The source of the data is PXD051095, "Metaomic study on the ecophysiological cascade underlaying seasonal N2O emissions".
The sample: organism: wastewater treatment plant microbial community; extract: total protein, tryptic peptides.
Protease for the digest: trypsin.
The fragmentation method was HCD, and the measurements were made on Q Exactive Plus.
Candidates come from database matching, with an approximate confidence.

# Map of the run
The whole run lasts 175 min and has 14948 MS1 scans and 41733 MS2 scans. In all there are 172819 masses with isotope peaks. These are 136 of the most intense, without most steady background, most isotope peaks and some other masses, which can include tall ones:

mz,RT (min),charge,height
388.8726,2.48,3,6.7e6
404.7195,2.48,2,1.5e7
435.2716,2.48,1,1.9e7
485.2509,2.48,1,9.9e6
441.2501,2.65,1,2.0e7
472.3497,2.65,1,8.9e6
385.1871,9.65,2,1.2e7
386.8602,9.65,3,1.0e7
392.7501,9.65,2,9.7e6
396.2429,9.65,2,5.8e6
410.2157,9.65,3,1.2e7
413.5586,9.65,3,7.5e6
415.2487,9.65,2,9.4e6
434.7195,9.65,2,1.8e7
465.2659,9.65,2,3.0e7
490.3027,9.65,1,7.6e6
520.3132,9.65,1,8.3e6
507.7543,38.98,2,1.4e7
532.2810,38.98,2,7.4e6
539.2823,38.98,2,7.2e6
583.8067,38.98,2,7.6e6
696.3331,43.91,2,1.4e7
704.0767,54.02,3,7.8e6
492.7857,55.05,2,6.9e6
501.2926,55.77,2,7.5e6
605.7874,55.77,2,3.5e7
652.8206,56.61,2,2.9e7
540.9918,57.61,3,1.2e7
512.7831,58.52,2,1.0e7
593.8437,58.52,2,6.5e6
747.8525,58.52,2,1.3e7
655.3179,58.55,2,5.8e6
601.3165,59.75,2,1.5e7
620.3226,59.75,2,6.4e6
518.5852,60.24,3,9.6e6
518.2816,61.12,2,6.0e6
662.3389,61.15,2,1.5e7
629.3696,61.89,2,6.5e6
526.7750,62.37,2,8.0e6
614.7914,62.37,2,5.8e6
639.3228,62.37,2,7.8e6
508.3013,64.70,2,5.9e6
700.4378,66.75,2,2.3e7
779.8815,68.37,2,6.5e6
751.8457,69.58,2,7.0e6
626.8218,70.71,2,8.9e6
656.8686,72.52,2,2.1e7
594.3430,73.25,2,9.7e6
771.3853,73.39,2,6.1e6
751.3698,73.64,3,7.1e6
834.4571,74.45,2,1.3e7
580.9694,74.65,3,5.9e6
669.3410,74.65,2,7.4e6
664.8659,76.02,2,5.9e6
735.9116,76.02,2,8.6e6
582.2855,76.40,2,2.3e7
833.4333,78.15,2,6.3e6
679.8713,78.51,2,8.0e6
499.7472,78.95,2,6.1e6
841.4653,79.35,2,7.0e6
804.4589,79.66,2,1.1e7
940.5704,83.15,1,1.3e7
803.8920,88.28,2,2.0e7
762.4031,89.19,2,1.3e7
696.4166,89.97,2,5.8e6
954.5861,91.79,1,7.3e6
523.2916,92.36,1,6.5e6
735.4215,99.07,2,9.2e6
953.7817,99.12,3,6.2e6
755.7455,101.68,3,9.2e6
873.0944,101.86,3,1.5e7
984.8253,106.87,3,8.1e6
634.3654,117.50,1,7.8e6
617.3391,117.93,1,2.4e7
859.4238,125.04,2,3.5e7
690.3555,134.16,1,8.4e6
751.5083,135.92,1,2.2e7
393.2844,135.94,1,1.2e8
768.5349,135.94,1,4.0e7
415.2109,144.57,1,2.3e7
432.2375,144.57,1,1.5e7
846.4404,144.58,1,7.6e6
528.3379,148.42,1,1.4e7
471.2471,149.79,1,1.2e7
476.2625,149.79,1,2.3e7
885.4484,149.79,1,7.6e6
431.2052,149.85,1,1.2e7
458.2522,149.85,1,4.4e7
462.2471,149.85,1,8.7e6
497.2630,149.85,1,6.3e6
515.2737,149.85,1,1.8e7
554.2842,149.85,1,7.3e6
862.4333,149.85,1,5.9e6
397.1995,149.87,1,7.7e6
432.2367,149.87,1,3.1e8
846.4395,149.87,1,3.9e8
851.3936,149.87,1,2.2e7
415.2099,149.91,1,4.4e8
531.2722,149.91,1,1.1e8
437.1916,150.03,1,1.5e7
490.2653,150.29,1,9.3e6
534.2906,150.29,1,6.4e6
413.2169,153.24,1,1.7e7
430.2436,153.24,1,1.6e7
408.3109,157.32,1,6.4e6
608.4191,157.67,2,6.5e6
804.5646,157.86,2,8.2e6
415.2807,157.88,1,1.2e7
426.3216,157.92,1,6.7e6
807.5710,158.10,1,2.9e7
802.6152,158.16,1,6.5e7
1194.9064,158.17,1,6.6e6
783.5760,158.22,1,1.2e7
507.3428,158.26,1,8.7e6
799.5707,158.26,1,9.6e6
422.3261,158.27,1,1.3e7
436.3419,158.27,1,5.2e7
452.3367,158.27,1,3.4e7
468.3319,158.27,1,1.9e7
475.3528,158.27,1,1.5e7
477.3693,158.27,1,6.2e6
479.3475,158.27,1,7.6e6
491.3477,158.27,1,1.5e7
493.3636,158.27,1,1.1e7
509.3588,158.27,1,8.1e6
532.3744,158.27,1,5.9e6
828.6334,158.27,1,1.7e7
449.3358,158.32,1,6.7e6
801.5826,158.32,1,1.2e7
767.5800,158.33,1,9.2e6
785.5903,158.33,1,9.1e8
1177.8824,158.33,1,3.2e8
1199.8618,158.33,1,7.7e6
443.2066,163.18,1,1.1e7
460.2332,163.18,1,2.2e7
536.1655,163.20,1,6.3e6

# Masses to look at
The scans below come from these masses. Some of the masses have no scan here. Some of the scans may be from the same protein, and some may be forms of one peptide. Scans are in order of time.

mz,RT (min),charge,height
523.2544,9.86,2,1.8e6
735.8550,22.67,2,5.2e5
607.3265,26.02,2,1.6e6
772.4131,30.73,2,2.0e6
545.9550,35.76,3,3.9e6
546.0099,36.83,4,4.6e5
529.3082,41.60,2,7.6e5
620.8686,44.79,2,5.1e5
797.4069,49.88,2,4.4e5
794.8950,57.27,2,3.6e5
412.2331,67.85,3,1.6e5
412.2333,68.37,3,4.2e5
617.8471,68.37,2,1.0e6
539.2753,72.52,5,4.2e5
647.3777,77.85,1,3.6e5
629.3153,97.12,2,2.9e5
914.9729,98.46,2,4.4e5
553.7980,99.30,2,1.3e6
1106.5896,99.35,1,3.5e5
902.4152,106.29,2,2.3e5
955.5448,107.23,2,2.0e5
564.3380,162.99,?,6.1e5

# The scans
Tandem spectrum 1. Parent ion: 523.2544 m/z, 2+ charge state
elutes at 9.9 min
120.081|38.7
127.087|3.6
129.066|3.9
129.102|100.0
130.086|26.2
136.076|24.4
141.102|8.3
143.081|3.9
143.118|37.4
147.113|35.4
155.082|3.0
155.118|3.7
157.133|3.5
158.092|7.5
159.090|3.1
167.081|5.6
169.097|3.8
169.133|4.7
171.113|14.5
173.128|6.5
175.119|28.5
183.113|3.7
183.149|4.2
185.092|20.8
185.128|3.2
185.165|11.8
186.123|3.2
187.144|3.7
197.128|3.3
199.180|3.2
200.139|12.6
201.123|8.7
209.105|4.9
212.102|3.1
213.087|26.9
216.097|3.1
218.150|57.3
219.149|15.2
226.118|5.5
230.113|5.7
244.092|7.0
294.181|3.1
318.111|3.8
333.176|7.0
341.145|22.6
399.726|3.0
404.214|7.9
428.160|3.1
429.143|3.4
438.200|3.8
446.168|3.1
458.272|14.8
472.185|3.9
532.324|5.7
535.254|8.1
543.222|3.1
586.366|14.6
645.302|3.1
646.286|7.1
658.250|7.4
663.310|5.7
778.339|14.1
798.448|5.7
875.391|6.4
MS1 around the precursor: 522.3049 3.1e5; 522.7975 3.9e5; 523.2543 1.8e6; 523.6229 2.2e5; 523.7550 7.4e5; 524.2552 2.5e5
Matched peaks: 129.102 = y1-H2O, 218.150 = y2, 143.118 = a2, 147.113 = y1, 130.086 = y1-NH3, 341.145 = int(PDQ), 171.113 = b2, 778.339 = y7, 200.139 = y2-H2O, 201.123 = y2-NH3, 535.254 = y5, 404.214 = y4, 658.250 = int(PDQMAD), 646.286 = y6-NH3, 333.176 = y3, 875.391 = y8, 663.310 = y6, 472.185 = int(PDQM), 438.200 = y8²⁺, 318.111 = int(MAD), 645.302 = y6-H2O, 543.222 = int(PDQMA), 446.168 = int(DQMA)
Leading candidate: VAPDQMADAK
Confidence: secure

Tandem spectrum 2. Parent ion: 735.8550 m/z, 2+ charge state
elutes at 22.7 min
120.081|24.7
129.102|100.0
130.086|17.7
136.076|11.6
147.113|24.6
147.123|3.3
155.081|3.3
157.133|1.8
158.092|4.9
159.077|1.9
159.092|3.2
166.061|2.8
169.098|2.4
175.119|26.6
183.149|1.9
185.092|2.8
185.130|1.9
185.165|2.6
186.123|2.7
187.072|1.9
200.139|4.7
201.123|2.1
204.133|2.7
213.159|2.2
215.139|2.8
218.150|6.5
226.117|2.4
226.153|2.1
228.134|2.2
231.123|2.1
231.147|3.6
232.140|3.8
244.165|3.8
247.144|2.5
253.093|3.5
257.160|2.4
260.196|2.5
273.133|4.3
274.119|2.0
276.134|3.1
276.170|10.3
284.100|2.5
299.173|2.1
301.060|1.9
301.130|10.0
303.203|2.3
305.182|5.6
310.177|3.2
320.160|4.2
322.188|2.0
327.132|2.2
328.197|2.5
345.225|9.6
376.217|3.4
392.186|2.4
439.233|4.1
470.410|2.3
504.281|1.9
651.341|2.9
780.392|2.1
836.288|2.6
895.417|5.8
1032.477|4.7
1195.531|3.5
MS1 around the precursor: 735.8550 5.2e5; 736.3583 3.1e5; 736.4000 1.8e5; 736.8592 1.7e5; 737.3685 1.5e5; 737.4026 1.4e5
Matched peaks: 129.102 = y1-H2O, 120.081 = immonium F, 147.113 = y1, 130.086 = y1-NH3, 136.076 = immonium Y, 276.170 = b2, 218.150 = y2, 895.417 = y8, 305.182 = y3, 200.139 = y2-H2O, 1032.477 = y9, 439.233 = b3, 1195.531 = y10, 376.217 = y4, 651.341 = y6, 780.392 = y7, 201.123 = y2-NH3, 504.281 = y5
Leading candidate: FKYHDEFQASAK
Confidence: secure

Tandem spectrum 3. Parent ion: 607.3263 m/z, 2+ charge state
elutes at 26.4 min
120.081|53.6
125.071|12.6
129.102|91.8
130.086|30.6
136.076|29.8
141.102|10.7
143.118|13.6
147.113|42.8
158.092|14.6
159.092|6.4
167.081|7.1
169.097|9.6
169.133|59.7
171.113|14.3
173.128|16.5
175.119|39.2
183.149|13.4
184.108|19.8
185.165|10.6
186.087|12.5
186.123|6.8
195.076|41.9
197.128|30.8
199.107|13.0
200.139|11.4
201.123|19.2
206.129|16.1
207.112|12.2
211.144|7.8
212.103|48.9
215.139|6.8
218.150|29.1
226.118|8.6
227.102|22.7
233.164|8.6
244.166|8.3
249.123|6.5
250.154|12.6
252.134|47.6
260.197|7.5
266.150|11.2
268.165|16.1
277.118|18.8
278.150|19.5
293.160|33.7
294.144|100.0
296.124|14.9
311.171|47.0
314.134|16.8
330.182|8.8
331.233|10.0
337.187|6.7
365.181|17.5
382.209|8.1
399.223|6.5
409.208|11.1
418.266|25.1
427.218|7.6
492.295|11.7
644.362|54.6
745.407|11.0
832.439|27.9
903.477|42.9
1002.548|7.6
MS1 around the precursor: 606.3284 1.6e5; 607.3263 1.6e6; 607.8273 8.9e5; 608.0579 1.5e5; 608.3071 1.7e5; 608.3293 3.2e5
Matched peaks: 294.144 = b3-NH3, 129.102 = y1-H2O, 169.133 = int(PV-CO), 644.362 = y6, 212.103 = b2, 311.171 = b3, 903.477 = y9, 147.113 = y1, 195.076 = b2-NH3, 293.160 = b3-H2O, 197.128 = int(PV), 130.086 = y1-NH3, 218.150 = y2, 832.439 = y8, 418.266 = y4, 227.102 = int(PE), 184.108 = a2, 201.123 = y2-NH3, 365.181 = b4-NH3, 314.134 = int(PES), 268.165 = int(PVA), 296.124 = int(PES-H2O), 171.113 = int(VA), 143.118 = int(VA-CO), 199.107 = int(TP), 200.139 = y2-H2O, 745.407 = y7, 331.233 = y3, 382.209 = b4, 427.218 = int(PESI), 1002.548 = y10
Leading candidate: NPVASTPESIAK
Confidence: secure

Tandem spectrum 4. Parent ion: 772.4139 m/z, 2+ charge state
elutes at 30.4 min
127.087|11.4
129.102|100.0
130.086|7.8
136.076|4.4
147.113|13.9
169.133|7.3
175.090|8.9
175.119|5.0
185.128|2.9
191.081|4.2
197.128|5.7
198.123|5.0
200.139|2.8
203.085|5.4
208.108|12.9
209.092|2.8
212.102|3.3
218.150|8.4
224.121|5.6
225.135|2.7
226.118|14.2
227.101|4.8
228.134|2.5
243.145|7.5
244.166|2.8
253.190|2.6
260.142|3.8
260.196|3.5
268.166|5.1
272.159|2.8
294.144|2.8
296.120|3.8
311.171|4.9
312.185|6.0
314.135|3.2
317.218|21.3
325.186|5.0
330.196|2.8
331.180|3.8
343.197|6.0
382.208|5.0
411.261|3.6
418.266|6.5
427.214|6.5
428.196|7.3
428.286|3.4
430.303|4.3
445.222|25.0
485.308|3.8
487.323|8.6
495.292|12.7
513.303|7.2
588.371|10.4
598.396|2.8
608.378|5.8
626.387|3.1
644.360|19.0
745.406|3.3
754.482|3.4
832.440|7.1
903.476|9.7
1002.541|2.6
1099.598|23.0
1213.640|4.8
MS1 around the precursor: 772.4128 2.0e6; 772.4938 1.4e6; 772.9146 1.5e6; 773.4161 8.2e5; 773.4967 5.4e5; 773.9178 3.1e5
Compared with scan 3, this peptide measures about 330.18 Da heavier. Shared peaks include that scan's y1, y2, y4, y6, y7, y8, y9 and y10.
Matched peaks: 129.102 = y1-H2O, 445.222 = b4, 1099.598 = y11, 644.360 = y6, 147.113 = y1, 903.476 = y9, 175.090 = a2, 218.150 = y2, 130.086 = y1-NH3, 428.196 = b4-NH3, 832.440 = y8, 427.214 = b4-H2O, 418.266 = y4, 203.085 = b2, 268.166 = int(PVA), 382.208 = int(NPVA), 311.171 = int(NPV), 1213.640 = y12, 331.180 = b3, 745.406 = y7, 314.135 = int(PES), 272.159 = int(SIA), 200.139 = y2-H2O, 1002.541 = y10
Leading candidate: AMKNPVASTPESIAK
Confidence: secure

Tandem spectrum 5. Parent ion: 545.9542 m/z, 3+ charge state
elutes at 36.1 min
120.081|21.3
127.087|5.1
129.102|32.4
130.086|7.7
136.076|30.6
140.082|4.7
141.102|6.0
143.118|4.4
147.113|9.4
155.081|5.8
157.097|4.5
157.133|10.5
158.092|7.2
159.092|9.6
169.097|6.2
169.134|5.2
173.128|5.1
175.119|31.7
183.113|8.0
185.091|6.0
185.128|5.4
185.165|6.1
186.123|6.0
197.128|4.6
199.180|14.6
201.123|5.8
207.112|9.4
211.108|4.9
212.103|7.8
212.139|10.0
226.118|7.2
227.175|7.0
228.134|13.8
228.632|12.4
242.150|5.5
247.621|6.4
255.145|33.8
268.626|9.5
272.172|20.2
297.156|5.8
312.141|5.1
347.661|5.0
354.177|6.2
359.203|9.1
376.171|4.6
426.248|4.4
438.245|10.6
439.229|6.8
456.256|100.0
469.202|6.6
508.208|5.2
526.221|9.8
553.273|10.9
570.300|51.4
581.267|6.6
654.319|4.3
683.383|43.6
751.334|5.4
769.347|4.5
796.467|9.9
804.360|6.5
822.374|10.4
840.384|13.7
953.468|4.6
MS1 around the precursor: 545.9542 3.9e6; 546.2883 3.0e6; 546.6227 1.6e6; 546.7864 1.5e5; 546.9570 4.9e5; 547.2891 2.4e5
Matched peaks: 456.256 = y4, 570.300 = y5, 683.383 = y6, 255.145 = y2-NH3, 175.119 = y1, 272.172 = y2, 199.180 = int(IL-CO), 228.134 = int(LN), 840.384 = b10, 228.632 = y4²⁺, 553.273 = y5-NH3, 438.245 = y4-H2O, 157.133 = int(AI-CO), 822.374 = b10-H2O, 796.467 = y7, 526.221 = b6-H2O, 359.203 = y3, 212.103 = int(NP), 158.092 = y1-NH3, 226.118 = int(GPA), 227.175 = int(IL), 439.229 = y4-NH3, 469.202 = b5-H2O, 169.097 = int(PA), 354.177 = b4-H2O, 141.102 = int(PA-CO), 186.123 = int(GK), 185.091 = int(PS), 155.081 = int(GP), 297.156 = b3-H2O, 242.150 = int(GAI), 751.334 = b9-H2O, 185.128 = int(AI), 312.141 = b7-H2O²⁺, 127.087 = int(GP-CO), 347.661 = b8-H2O²⁺, 953.468 = b11, 376.171 = b9-H2O²⁺, 769.347 = b9, 157.097 = int(PS-CO)
Leading candidate: EGKGDGPAGAILNPSPR
Confidence: secure

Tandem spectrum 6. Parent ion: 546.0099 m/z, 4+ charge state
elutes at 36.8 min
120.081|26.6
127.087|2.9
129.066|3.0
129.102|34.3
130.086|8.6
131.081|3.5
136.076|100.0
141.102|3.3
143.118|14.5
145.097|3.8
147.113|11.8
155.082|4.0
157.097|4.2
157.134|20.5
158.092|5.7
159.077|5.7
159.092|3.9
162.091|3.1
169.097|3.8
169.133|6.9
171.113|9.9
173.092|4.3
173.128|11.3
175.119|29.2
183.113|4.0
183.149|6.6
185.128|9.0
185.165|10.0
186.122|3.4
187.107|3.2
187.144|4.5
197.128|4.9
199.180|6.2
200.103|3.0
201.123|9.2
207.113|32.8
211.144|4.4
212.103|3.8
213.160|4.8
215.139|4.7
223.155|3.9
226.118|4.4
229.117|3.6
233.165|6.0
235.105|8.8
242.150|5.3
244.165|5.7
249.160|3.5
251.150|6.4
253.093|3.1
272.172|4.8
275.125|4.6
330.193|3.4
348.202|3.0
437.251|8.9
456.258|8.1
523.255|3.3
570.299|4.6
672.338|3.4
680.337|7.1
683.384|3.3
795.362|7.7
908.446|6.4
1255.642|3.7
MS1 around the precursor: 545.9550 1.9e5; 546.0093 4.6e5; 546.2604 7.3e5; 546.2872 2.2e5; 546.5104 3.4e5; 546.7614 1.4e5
Matched peaks: 136.076 = immonium Y, 207.113 = a2, 175.119 = y1, 437.251 = y3, 235.105 = b2, 795.362 = y6, 680.337 = y5, 908.446 = y7, 158.092 = y1-NH3, 1255.642 = y10, 523.255 = y8²⁺, 348.202 = int(HPL)
Leading candidate: YATGSGDHHPLHLDQDYVR
Confidence: probable

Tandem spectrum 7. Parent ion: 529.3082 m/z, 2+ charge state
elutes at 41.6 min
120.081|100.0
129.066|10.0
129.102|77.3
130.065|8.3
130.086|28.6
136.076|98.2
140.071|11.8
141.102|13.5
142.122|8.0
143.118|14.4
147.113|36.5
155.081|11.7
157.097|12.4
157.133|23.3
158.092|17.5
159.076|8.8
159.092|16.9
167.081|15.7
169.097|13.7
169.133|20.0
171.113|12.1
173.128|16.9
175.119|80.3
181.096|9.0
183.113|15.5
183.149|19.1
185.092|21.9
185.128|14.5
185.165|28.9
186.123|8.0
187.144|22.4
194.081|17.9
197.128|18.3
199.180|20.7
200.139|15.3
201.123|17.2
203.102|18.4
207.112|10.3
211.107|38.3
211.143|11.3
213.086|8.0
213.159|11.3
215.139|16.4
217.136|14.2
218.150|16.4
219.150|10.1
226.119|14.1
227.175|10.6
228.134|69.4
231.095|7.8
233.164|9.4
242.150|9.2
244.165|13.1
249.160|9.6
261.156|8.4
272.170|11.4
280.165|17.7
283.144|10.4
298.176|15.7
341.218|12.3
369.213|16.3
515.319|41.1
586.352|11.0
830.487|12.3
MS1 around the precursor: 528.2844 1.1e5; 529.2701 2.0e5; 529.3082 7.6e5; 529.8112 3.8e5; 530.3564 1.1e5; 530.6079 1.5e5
Matched peaks: 129.102 = y1-H2O, 228.134 = b2, 515.319 = y5, 211.107 = b2-NH3, 147.113 = y1, 130.086 = y1-NH3, 280.165 = int(PSL-H2O), 201.123 = y2-NH3, 218.150 = y2, 369.213 = int(LAPS), 298.176 = int(PSL), 200.139 = a2, 830.487 = y8, 341.218 = y7-H2O²⁺, 586.352 = y6, 249.160 = y5-H2O²⁺
Leading candidate: VQMLAPSLAK
Confidence: secure

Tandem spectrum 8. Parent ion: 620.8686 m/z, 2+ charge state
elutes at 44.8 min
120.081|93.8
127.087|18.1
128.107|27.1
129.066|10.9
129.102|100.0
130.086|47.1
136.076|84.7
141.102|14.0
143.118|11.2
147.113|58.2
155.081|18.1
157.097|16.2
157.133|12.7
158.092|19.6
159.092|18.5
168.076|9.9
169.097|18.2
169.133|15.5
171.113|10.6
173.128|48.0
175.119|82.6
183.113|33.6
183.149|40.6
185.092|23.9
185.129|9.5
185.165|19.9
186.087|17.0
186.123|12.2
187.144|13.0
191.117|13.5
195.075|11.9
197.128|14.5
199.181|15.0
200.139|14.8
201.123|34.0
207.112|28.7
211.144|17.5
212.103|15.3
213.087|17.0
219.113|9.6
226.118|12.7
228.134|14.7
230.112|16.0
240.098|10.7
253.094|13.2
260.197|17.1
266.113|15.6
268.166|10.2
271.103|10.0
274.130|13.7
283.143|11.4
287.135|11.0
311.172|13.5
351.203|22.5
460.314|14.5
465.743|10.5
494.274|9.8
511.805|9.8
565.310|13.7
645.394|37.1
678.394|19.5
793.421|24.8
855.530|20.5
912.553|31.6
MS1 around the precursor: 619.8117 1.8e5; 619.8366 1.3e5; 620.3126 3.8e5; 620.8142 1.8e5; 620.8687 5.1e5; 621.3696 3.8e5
Matched peaks: 129.102 = y1-H2O, 147.113 = y1, 173.128 = a2, 130.086 = y1-NH3, 645.394 = y6, 201.123 = b2, 183.113 = b2-H2O, 912.553 = y9, 855.530 = y8, 260.197 = y2, 460.314 = y4, 311.172 = b3-H2O, 283.143 = int(QGP), 287.135 = int(TQG), 268.166 = int(GPI), 511.805 = y10-H2O²⁺
Leading candidate: VTQGPIGQSLLK
Confidence: secure

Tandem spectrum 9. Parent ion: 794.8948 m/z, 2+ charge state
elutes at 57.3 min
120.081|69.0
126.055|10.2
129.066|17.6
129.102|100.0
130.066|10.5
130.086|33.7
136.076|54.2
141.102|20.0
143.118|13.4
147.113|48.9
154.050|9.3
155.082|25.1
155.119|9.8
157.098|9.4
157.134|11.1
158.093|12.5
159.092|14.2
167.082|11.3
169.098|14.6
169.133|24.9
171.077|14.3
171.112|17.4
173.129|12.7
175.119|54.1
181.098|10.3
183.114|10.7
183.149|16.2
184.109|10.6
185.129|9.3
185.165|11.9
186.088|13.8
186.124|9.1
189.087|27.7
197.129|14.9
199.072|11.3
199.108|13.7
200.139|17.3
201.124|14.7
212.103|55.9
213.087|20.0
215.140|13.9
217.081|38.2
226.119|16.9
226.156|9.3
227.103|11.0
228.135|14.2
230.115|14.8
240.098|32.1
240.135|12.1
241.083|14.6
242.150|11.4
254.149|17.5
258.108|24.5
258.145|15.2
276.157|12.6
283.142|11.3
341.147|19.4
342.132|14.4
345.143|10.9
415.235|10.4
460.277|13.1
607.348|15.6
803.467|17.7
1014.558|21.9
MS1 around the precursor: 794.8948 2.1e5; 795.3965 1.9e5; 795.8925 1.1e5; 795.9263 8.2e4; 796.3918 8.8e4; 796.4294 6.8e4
Matched peaks: 129.102 = y1-H2O, 120.081 = immonium F, 147.113 = y1, 217.081 = b2, 130.086 = y1-NH3, 189.087 = a2, 1014.558 = y9, 803.467 = y7, 607.348 = y5, 258.145 = y2-H2O, 460.277 = y4, 276.157 = y2, 199.072 = b2-H2O, 345.143 = b3, 415.235 = int(PVFA)
Leading candidate: SEQETPNPVFAIEK
Confidence: secure

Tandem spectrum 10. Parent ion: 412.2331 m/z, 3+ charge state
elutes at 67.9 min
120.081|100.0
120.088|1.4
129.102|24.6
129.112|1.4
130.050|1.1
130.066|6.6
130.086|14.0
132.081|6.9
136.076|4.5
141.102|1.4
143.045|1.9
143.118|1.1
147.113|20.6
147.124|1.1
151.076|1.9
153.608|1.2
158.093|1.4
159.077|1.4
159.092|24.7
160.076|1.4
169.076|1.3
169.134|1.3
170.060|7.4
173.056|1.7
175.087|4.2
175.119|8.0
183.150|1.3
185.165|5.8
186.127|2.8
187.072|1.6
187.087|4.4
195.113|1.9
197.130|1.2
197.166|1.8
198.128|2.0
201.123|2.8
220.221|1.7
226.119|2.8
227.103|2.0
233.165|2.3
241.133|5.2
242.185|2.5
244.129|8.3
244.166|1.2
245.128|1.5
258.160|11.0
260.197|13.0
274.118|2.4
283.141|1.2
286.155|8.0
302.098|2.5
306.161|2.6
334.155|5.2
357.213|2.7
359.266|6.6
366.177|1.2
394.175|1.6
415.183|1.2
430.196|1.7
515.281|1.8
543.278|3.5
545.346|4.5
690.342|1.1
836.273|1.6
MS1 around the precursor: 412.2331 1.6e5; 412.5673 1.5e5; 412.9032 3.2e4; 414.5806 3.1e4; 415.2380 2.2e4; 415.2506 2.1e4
Matched peaks: 120.081 = immonium F, 159.092 = immonium W, 129.102 = y1-H2O, 147.113 = y1, 130.086 = y1-NH3, 260.197 = y2, 258.160 = int(WV-CO), 244.129 = b2, 286.155 = int(WV), 359.266 = y3, 334.155 = int(FW), 545.346 = y4, 543.278 = b5, 226.119 = b2-H2O, 306.161 = int(FW-CO), 242.185 = y2-H2O, 302.098 = int(DGE), 227.103 = b2-NH3, 515.281 = a5, 430.196 = b4, 173.056 = int(DG), 187.072 = int(GE), 159.077 = int(GE-CO), 283.141 = b3-H2O, 415.183 = int(DGEL), 690.342 = b6
Leading candidate: KDGELFWVIK
Confidence: secure

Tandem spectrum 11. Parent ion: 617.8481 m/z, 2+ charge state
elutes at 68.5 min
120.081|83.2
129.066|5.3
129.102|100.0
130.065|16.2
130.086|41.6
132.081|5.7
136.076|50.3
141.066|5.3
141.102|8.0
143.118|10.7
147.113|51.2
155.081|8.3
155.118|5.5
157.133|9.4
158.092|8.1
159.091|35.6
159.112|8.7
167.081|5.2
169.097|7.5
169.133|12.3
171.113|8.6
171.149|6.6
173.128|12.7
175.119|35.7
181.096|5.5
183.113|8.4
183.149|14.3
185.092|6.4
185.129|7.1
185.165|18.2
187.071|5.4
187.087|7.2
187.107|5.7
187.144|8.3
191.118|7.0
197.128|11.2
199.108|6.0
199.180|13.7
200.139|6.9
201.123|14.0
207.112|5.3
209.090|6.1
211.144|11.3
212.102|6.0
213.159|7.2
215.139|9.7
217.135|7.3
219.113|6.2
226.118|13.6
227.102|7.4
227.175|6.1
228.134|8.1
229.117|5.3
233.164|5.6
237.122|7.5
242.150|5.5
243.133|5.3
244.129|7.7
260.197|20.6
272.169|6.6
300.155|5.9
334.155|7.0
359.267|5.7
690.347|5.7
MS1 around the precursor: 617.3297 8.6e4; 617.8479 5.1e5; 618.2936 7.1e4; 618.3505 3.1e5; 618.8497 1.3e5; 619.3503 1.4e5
The same neutral mass as scan 10, at another charge. Recurring here: that scan's b2, b6, y1, y2 and y3.
Matched peaks: 129.102 = y1-H2O, 120.081 = immonium F, 147.113 = y1, 130.086 = y1-NH3, 159.091 = immonium W, 260.197 = y2, 226.118 = b2-H2O, 244.129 = b2, 227.102 = b2-NH3, 300.155 = int(GEL), 690.347 = b6, 359.267 = y3
Leading candidate: KDGELFWVIK
Confidence: secure

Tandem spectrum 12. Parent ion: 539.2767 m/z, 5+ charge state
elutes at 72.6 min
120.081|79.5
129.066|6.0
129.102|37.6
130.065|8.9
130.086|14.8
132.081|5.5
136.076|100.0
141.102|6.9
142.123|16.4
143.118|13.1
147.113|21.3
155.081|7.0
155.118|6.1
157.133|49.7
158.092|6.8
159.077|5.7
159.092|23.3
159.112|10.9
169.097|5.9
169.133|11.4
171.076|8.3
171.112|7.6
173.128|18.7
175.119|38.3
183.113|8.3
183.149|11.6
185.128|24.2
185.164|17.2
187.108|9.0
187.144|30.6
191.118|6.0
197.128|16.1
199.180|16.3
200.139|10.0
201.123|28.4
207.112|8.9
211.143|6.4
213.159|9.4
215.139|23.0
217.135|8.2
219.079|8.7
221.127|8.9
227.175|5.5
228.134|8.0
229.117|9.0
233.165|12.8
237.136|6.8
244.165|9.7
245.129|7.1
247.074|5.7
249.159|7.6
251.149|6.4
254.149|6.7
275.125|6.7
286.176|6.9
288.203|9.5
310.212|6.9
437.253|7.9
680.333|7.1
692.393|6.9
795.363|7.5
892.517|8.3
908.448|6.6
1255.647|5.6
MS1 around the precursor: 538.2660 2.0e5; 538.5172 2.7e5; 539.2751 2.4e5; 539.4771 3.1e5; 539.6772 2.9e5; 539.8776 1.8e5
Relative to scan 6, the neutral mass is about 511.34 Da heavier. Shared peaks include scan 6's y1, y3, y5, y6, y7 and y10.
Matched peaks: 136.076 = immonium Y, 175.119 = y1, 187.144 = a2, 215.139 = b2, 197.128 = b2-H2O, 437.253 = y3, 795.363 = y6, 680.333 = y5, 310.212 = b3-H2O, 286.176 = int(TLA), 158.092 = y1-NH3, 908.448 = y7, 1255.647 = y10
Leading candidate: LTLALYATGSGDHHPLHLDQDYVR
Confidence: probable

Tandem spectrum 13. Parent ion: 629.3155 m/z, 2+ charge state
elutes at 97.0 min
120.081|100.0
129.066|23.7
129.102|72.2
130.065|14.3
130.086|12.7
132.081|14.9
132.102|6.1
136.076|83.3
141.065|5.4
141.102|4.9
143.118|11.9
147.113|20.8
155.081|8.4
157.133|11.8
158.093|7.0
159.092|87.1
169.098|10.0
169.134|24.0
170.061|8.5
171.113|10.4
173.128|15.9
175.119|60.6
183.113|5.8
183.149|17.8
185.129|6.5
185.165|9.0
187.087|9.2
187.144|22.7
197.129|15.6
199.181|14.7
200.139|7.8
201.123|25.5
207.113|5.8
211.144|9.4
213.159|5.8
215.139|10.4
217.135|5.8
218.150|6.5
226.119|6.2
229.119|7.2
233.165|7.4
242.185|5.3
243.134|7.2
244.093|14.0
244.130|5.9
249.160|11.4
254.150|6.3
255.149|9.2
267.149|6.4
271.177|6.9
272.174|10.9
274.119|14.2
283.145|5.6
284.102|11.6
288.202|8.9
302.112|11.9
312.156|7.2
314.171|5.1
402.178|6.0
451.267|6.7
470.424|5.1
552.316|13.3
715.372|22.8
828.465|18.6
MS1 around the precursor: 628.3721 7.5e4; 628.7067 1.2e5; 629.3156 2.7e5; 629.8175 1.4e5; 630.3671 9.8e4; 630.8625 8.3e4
Matched peaks: 159.092 = immonium W, 136.076 = immonium Y, 175.119 = y1, 129.066 = b2, 715.372 = y5, 828.465 = y6, 244.093 = b3, 552.316 = y4, 288.202 = y2, 158.093 = y1-NH3, 271.177 = y2-NH3, 451.267 = y3
Leading candidate: GADWLYTYLR
Confidence: secure

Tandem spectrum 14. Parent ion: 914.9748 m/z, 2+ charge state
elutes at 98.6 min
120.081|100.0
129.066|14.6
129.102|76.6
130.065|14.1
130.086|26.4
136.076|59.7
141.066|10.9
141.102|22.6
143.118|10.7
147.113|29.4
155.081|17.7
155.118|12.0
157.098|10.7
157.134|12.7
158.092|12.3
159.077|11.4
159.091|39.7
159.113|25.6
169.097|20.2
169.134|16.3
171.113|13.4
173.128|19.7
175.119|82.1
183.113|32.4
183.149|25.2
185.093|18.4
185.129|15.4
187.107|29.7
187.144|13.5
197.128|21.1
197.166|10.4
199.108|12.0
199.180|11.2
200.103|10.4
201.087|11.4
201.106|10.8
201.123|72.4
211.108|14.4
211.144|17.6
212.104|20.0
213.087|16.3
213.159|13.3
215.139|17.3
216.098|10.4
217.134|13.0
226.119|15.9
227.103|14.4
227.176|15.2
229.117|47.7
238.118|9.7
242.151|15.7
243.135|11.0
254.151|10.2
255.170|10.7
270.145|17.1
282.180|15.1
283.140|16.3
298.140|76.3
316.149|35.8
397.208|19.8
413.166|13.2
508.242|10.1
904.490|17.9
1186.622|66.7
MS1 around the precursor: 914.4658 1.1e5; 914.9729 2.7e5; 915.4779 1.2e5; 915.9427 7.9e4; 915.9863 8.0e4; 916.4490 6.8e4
Matched peaks: 175.119 = y1, 298.140 = b3-H2O, 201.123 = a2, 1186.622 = y10, 136.076 = immonium Y, 229.117 = b2, 316.149 = b3, 397.208 = b4-H2O, 904.490 = y7, 283.140 = int(PNA), 211.108 = b2-H2O, 158.092 = y1-NH3
Leading candidate: DLSVEVPNAPQIYLDR
Confidence: probable

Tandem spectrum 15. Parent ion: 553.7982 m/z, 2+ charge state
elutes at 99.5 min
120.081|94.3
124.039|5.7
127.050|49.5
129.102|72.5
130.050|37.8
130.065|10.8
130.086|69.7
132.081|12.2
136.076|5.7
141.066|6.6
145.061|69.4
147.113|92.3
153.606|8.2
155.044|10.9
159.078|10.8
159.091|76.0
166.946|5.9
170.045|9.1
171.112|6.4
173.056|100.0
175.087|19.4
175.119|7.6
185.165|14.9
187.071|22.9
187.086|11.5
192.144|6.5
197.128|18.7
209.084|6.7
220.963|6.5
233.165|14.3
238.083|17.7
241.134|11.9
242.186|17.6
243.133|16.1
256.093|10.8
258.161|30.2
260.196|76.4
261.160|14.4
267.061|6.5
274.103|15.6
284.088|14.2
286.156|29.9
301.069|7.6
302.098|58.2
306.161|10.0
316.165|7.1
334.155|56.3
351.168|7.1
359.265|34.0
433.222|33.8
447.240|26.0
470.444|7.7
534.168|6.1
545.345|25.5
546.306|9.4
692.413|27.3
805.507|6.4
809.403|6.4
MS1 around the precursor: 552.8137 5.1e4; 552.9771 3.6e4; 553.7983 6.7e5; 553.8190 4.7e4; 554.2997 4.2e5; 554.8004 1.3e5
Relative to scan 10, this peptide measures about 128.10 Da lighter. Recurring here: scan 10's y1, y2, y3 and y4. Shifted by that mass: that scan's b4 to 302.098 (b3 here).
Matched peaks: 173.056 = b2, 120.081 = immonium F, 147.113 = y1, 260.196 = y2, 159.091 = immonium W, 129.102 = y1-H2O, 130.086 = y1-NH3, 145.061 = a2, 302.098 = b3, 334.155 = int(FW), 359.265 = y3, 433.222 = int(FWV), 258.161 = int(WV-CO), 286.156 = int(WV), 692.413 = y5, 447.240 = int(LFW), 545.345 = y4, 187.071 = int(GE), 242.186 = y2-H2O, 243.133 = int(EL), 274.103 = a3, 261.160 = int(LF), 233.165 = int(LF-CO), 284.088 = b3-H2O, 155.044 = b2-H2O, 159.078 = int(GE-CO), 306.161 = int(FW-CO), 546.306 = int(LFWV)
Leading candidate: DGELFWVIK
Confidence: secure

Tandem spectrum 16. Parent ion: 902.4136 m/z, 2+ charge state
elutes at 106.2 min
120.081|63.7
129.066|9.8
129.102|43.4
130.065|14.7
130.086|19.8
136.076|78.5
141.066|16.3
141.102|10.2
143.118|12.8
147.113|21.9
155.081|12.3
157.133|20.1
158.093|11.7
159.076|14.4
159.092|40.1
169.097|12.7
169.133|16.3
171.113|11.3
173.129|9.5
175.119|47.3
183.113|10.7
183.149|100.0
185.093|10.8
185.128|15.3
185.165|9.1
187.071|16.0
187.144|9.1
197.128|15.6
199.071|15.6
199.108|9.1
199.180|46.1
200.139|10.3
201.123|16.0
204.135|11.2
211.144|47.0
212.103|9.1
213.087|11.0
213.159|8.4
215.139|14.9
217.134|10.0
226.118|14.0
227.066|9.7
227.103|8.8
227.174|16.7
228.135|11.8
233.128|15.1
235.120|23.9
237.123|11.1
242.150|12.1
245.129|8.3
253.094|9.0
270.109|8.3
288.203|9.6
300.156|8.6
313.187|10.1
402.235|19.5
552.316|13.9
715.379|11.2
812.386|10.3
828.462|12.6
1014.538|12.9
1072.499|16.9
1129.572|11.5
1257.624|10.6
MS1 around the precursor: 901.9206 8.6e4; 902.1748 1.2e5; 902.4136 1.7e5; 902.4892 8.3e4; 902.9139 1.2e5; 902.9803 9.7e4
Against scan 13, the neutral mass is about 546.20 Da heavier. Shared peaks include that scan's y1, y2, y4, y5 and y6.
Matched peaks: 136.076 = immonium Y, 175.119 = y1, 159.092 = immonium W, 141.066 = b2-H2O, 159.076 = b2, 552.316 = y4, 1014.538 = y7, 828.462 = y6, 158.093 = y1-NH3, 1129.572 = y8, 715.379 = y5, 1257.624 = y10, 288.203 = y2, 270.109 = b3-H2O
Leading candidate: ASEDGSGADWLYTYLR
Confidence: secure

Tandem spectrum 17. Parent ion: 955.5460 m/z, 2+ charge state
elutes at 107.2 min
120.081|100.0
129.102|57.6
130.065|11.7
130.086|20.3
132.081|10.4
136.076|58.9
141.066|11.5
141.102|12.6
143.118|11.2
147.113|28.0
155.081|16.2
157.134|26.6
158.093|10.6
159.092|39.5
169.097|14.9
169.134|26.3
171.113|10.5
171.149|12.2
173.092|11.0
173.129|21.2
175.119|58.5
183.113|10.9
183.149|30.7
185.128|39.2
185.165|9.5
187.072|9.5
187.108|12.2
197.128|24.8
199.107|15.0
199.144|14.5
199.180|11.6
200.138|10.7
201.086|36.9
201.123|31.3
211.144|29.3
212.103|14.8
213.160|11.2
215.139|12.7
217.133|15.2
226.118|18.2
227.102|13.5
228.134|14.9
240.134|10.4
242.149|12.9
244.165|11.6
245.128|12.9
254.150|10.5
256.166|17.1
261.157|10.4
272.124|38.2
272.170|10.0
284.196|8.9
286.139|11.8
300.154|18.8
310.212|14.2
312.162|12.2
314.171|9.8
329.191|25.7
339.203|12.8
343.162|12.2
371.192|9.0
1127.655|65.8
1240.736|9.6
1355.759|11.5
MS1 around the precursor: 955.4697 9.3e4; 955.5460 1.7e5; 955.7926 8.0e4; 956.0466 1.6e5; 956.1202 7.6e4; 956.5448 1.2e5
Matched peaks: 1127.655 = y10, 136.076 = immonium Y, 175.119 = y1, 185.128 = b2, 272.124 = int(AEA), 157.134 = a2, 329.191 = y3, 300.154 = int(EAV), 256.166 = b3, 310.212 = int(LPV), 312.162 = y3-NH3, 286.139 = int(AVD), 1355.759 = y12, 158.093 = y1-NH3, 254.150 = int(VPG), 314.171 = int(IAE), 1240.736 = y11, 371.192 = int(AEAV)
Leading candidate: AIAEAVDLPVILYNVPGR
Confidence: probable

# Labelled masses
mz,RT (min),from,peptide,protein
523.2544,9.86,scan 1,VAPDQMADAK,Cytochrome c domain-containing protein (A0ABM8RDW4)
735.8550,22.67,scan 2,FKYHDEFQASAK,Cytochrome C554 (A0A0F7KC72)
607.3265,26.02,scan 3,NPVASTPESIAK,Cytochrome c domain-containing protein (A0ABM8RDW4)
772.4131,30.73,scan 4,AMKNPVASTPESIAK,Cytochrome c domain-containing protein (A0ABM8RDW4)
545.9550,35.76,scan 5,EGKGDGPAGAILNPSPR,Cytochrome c domain-containing protein (A0ABM8RDW4)
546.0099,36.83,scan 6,YATGSGDHHPLHLDQDYVR,Dehydratase (A0A6A7RVQ5)
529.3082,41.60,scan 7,VQMLAPSLAK,dctP
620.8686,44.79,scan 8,VTQGPIGQSLLK,dctP
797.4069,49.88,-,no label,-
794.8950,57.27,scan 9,SEQETPNPVFAIEK,secB
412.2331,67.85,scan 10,KDGELFWVIK,Cytochrome c domain-containing protein (A0ABM8RDW4)
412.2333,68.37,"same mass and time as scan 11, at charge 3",KDGELFWVIK,Cytochrome c domain-containing protein (A0ABM8RDW4)
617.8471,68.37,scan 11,KDGELFWVIK,Cytochrome c domain-containing protein (A0ABM8RDW4)
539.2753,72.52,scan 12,LTLALYATGSGDHHPLHLDQDYVR,Dehydratase (A0A6A7RVQ5)
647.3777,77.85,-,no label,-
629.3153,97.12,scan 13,GADWLYTYLR,petC
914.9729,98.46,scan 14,DLSVEVPNAPQIYLDR,secB
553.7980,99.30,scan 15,DGELFWVIK,Cytochrome c domain-containing protein (A0ABM8RDW4)
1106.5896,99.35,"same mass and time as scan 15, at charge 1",DGELFWVIK,Cytochrome c domain-containing protein (A0ABM8RDW4)
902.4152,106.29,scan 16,ASEDGSGADWLYTYLR,petC
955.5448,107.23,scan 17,AIAEAVDLPVILYNVPGR,dapA
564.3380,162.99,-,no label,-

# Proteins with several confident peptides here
- Scans 1, 3, 4, 5, 10, 11 and 15: 6 peptides of Cytochrome c domain-containing protein (NSPZN2_30019, A0ABM8RDW4, Nitrospira defluvii). These scans cover residues 34-58, 76-92 and 104-113 of its 150 residues.
- Scans 6 and 12: 2 peptides of Dehydratase (CRU78_14035, A0A6A7RVQ5, Candidatus Accumulibacter). These scans cover residues 26-49 of its 139 residues.
- Scans 7 and 8: 2 peptides of C4-dicarboxylate-binding periplasmic protein (dctP, A0A084Y6G2, Candidatus Accumulibacter). These scans cover residues 86-95 and 122-133 of its 337 residues.
- Scans 9 and 14: 2 peptides of Protein-export protein SecB (secB, A0A6A7RRD9, Candidatus Accumulibacter). These scans cover residues 2-15 and 20-35 of its 163 residues.
- Scans 13 and 16: 2 peptides of Cytochrome c1 (petC, A0A080M3B4, Candidatus Accumulibacter). These scans cover residues 115-130 of its 236 residues.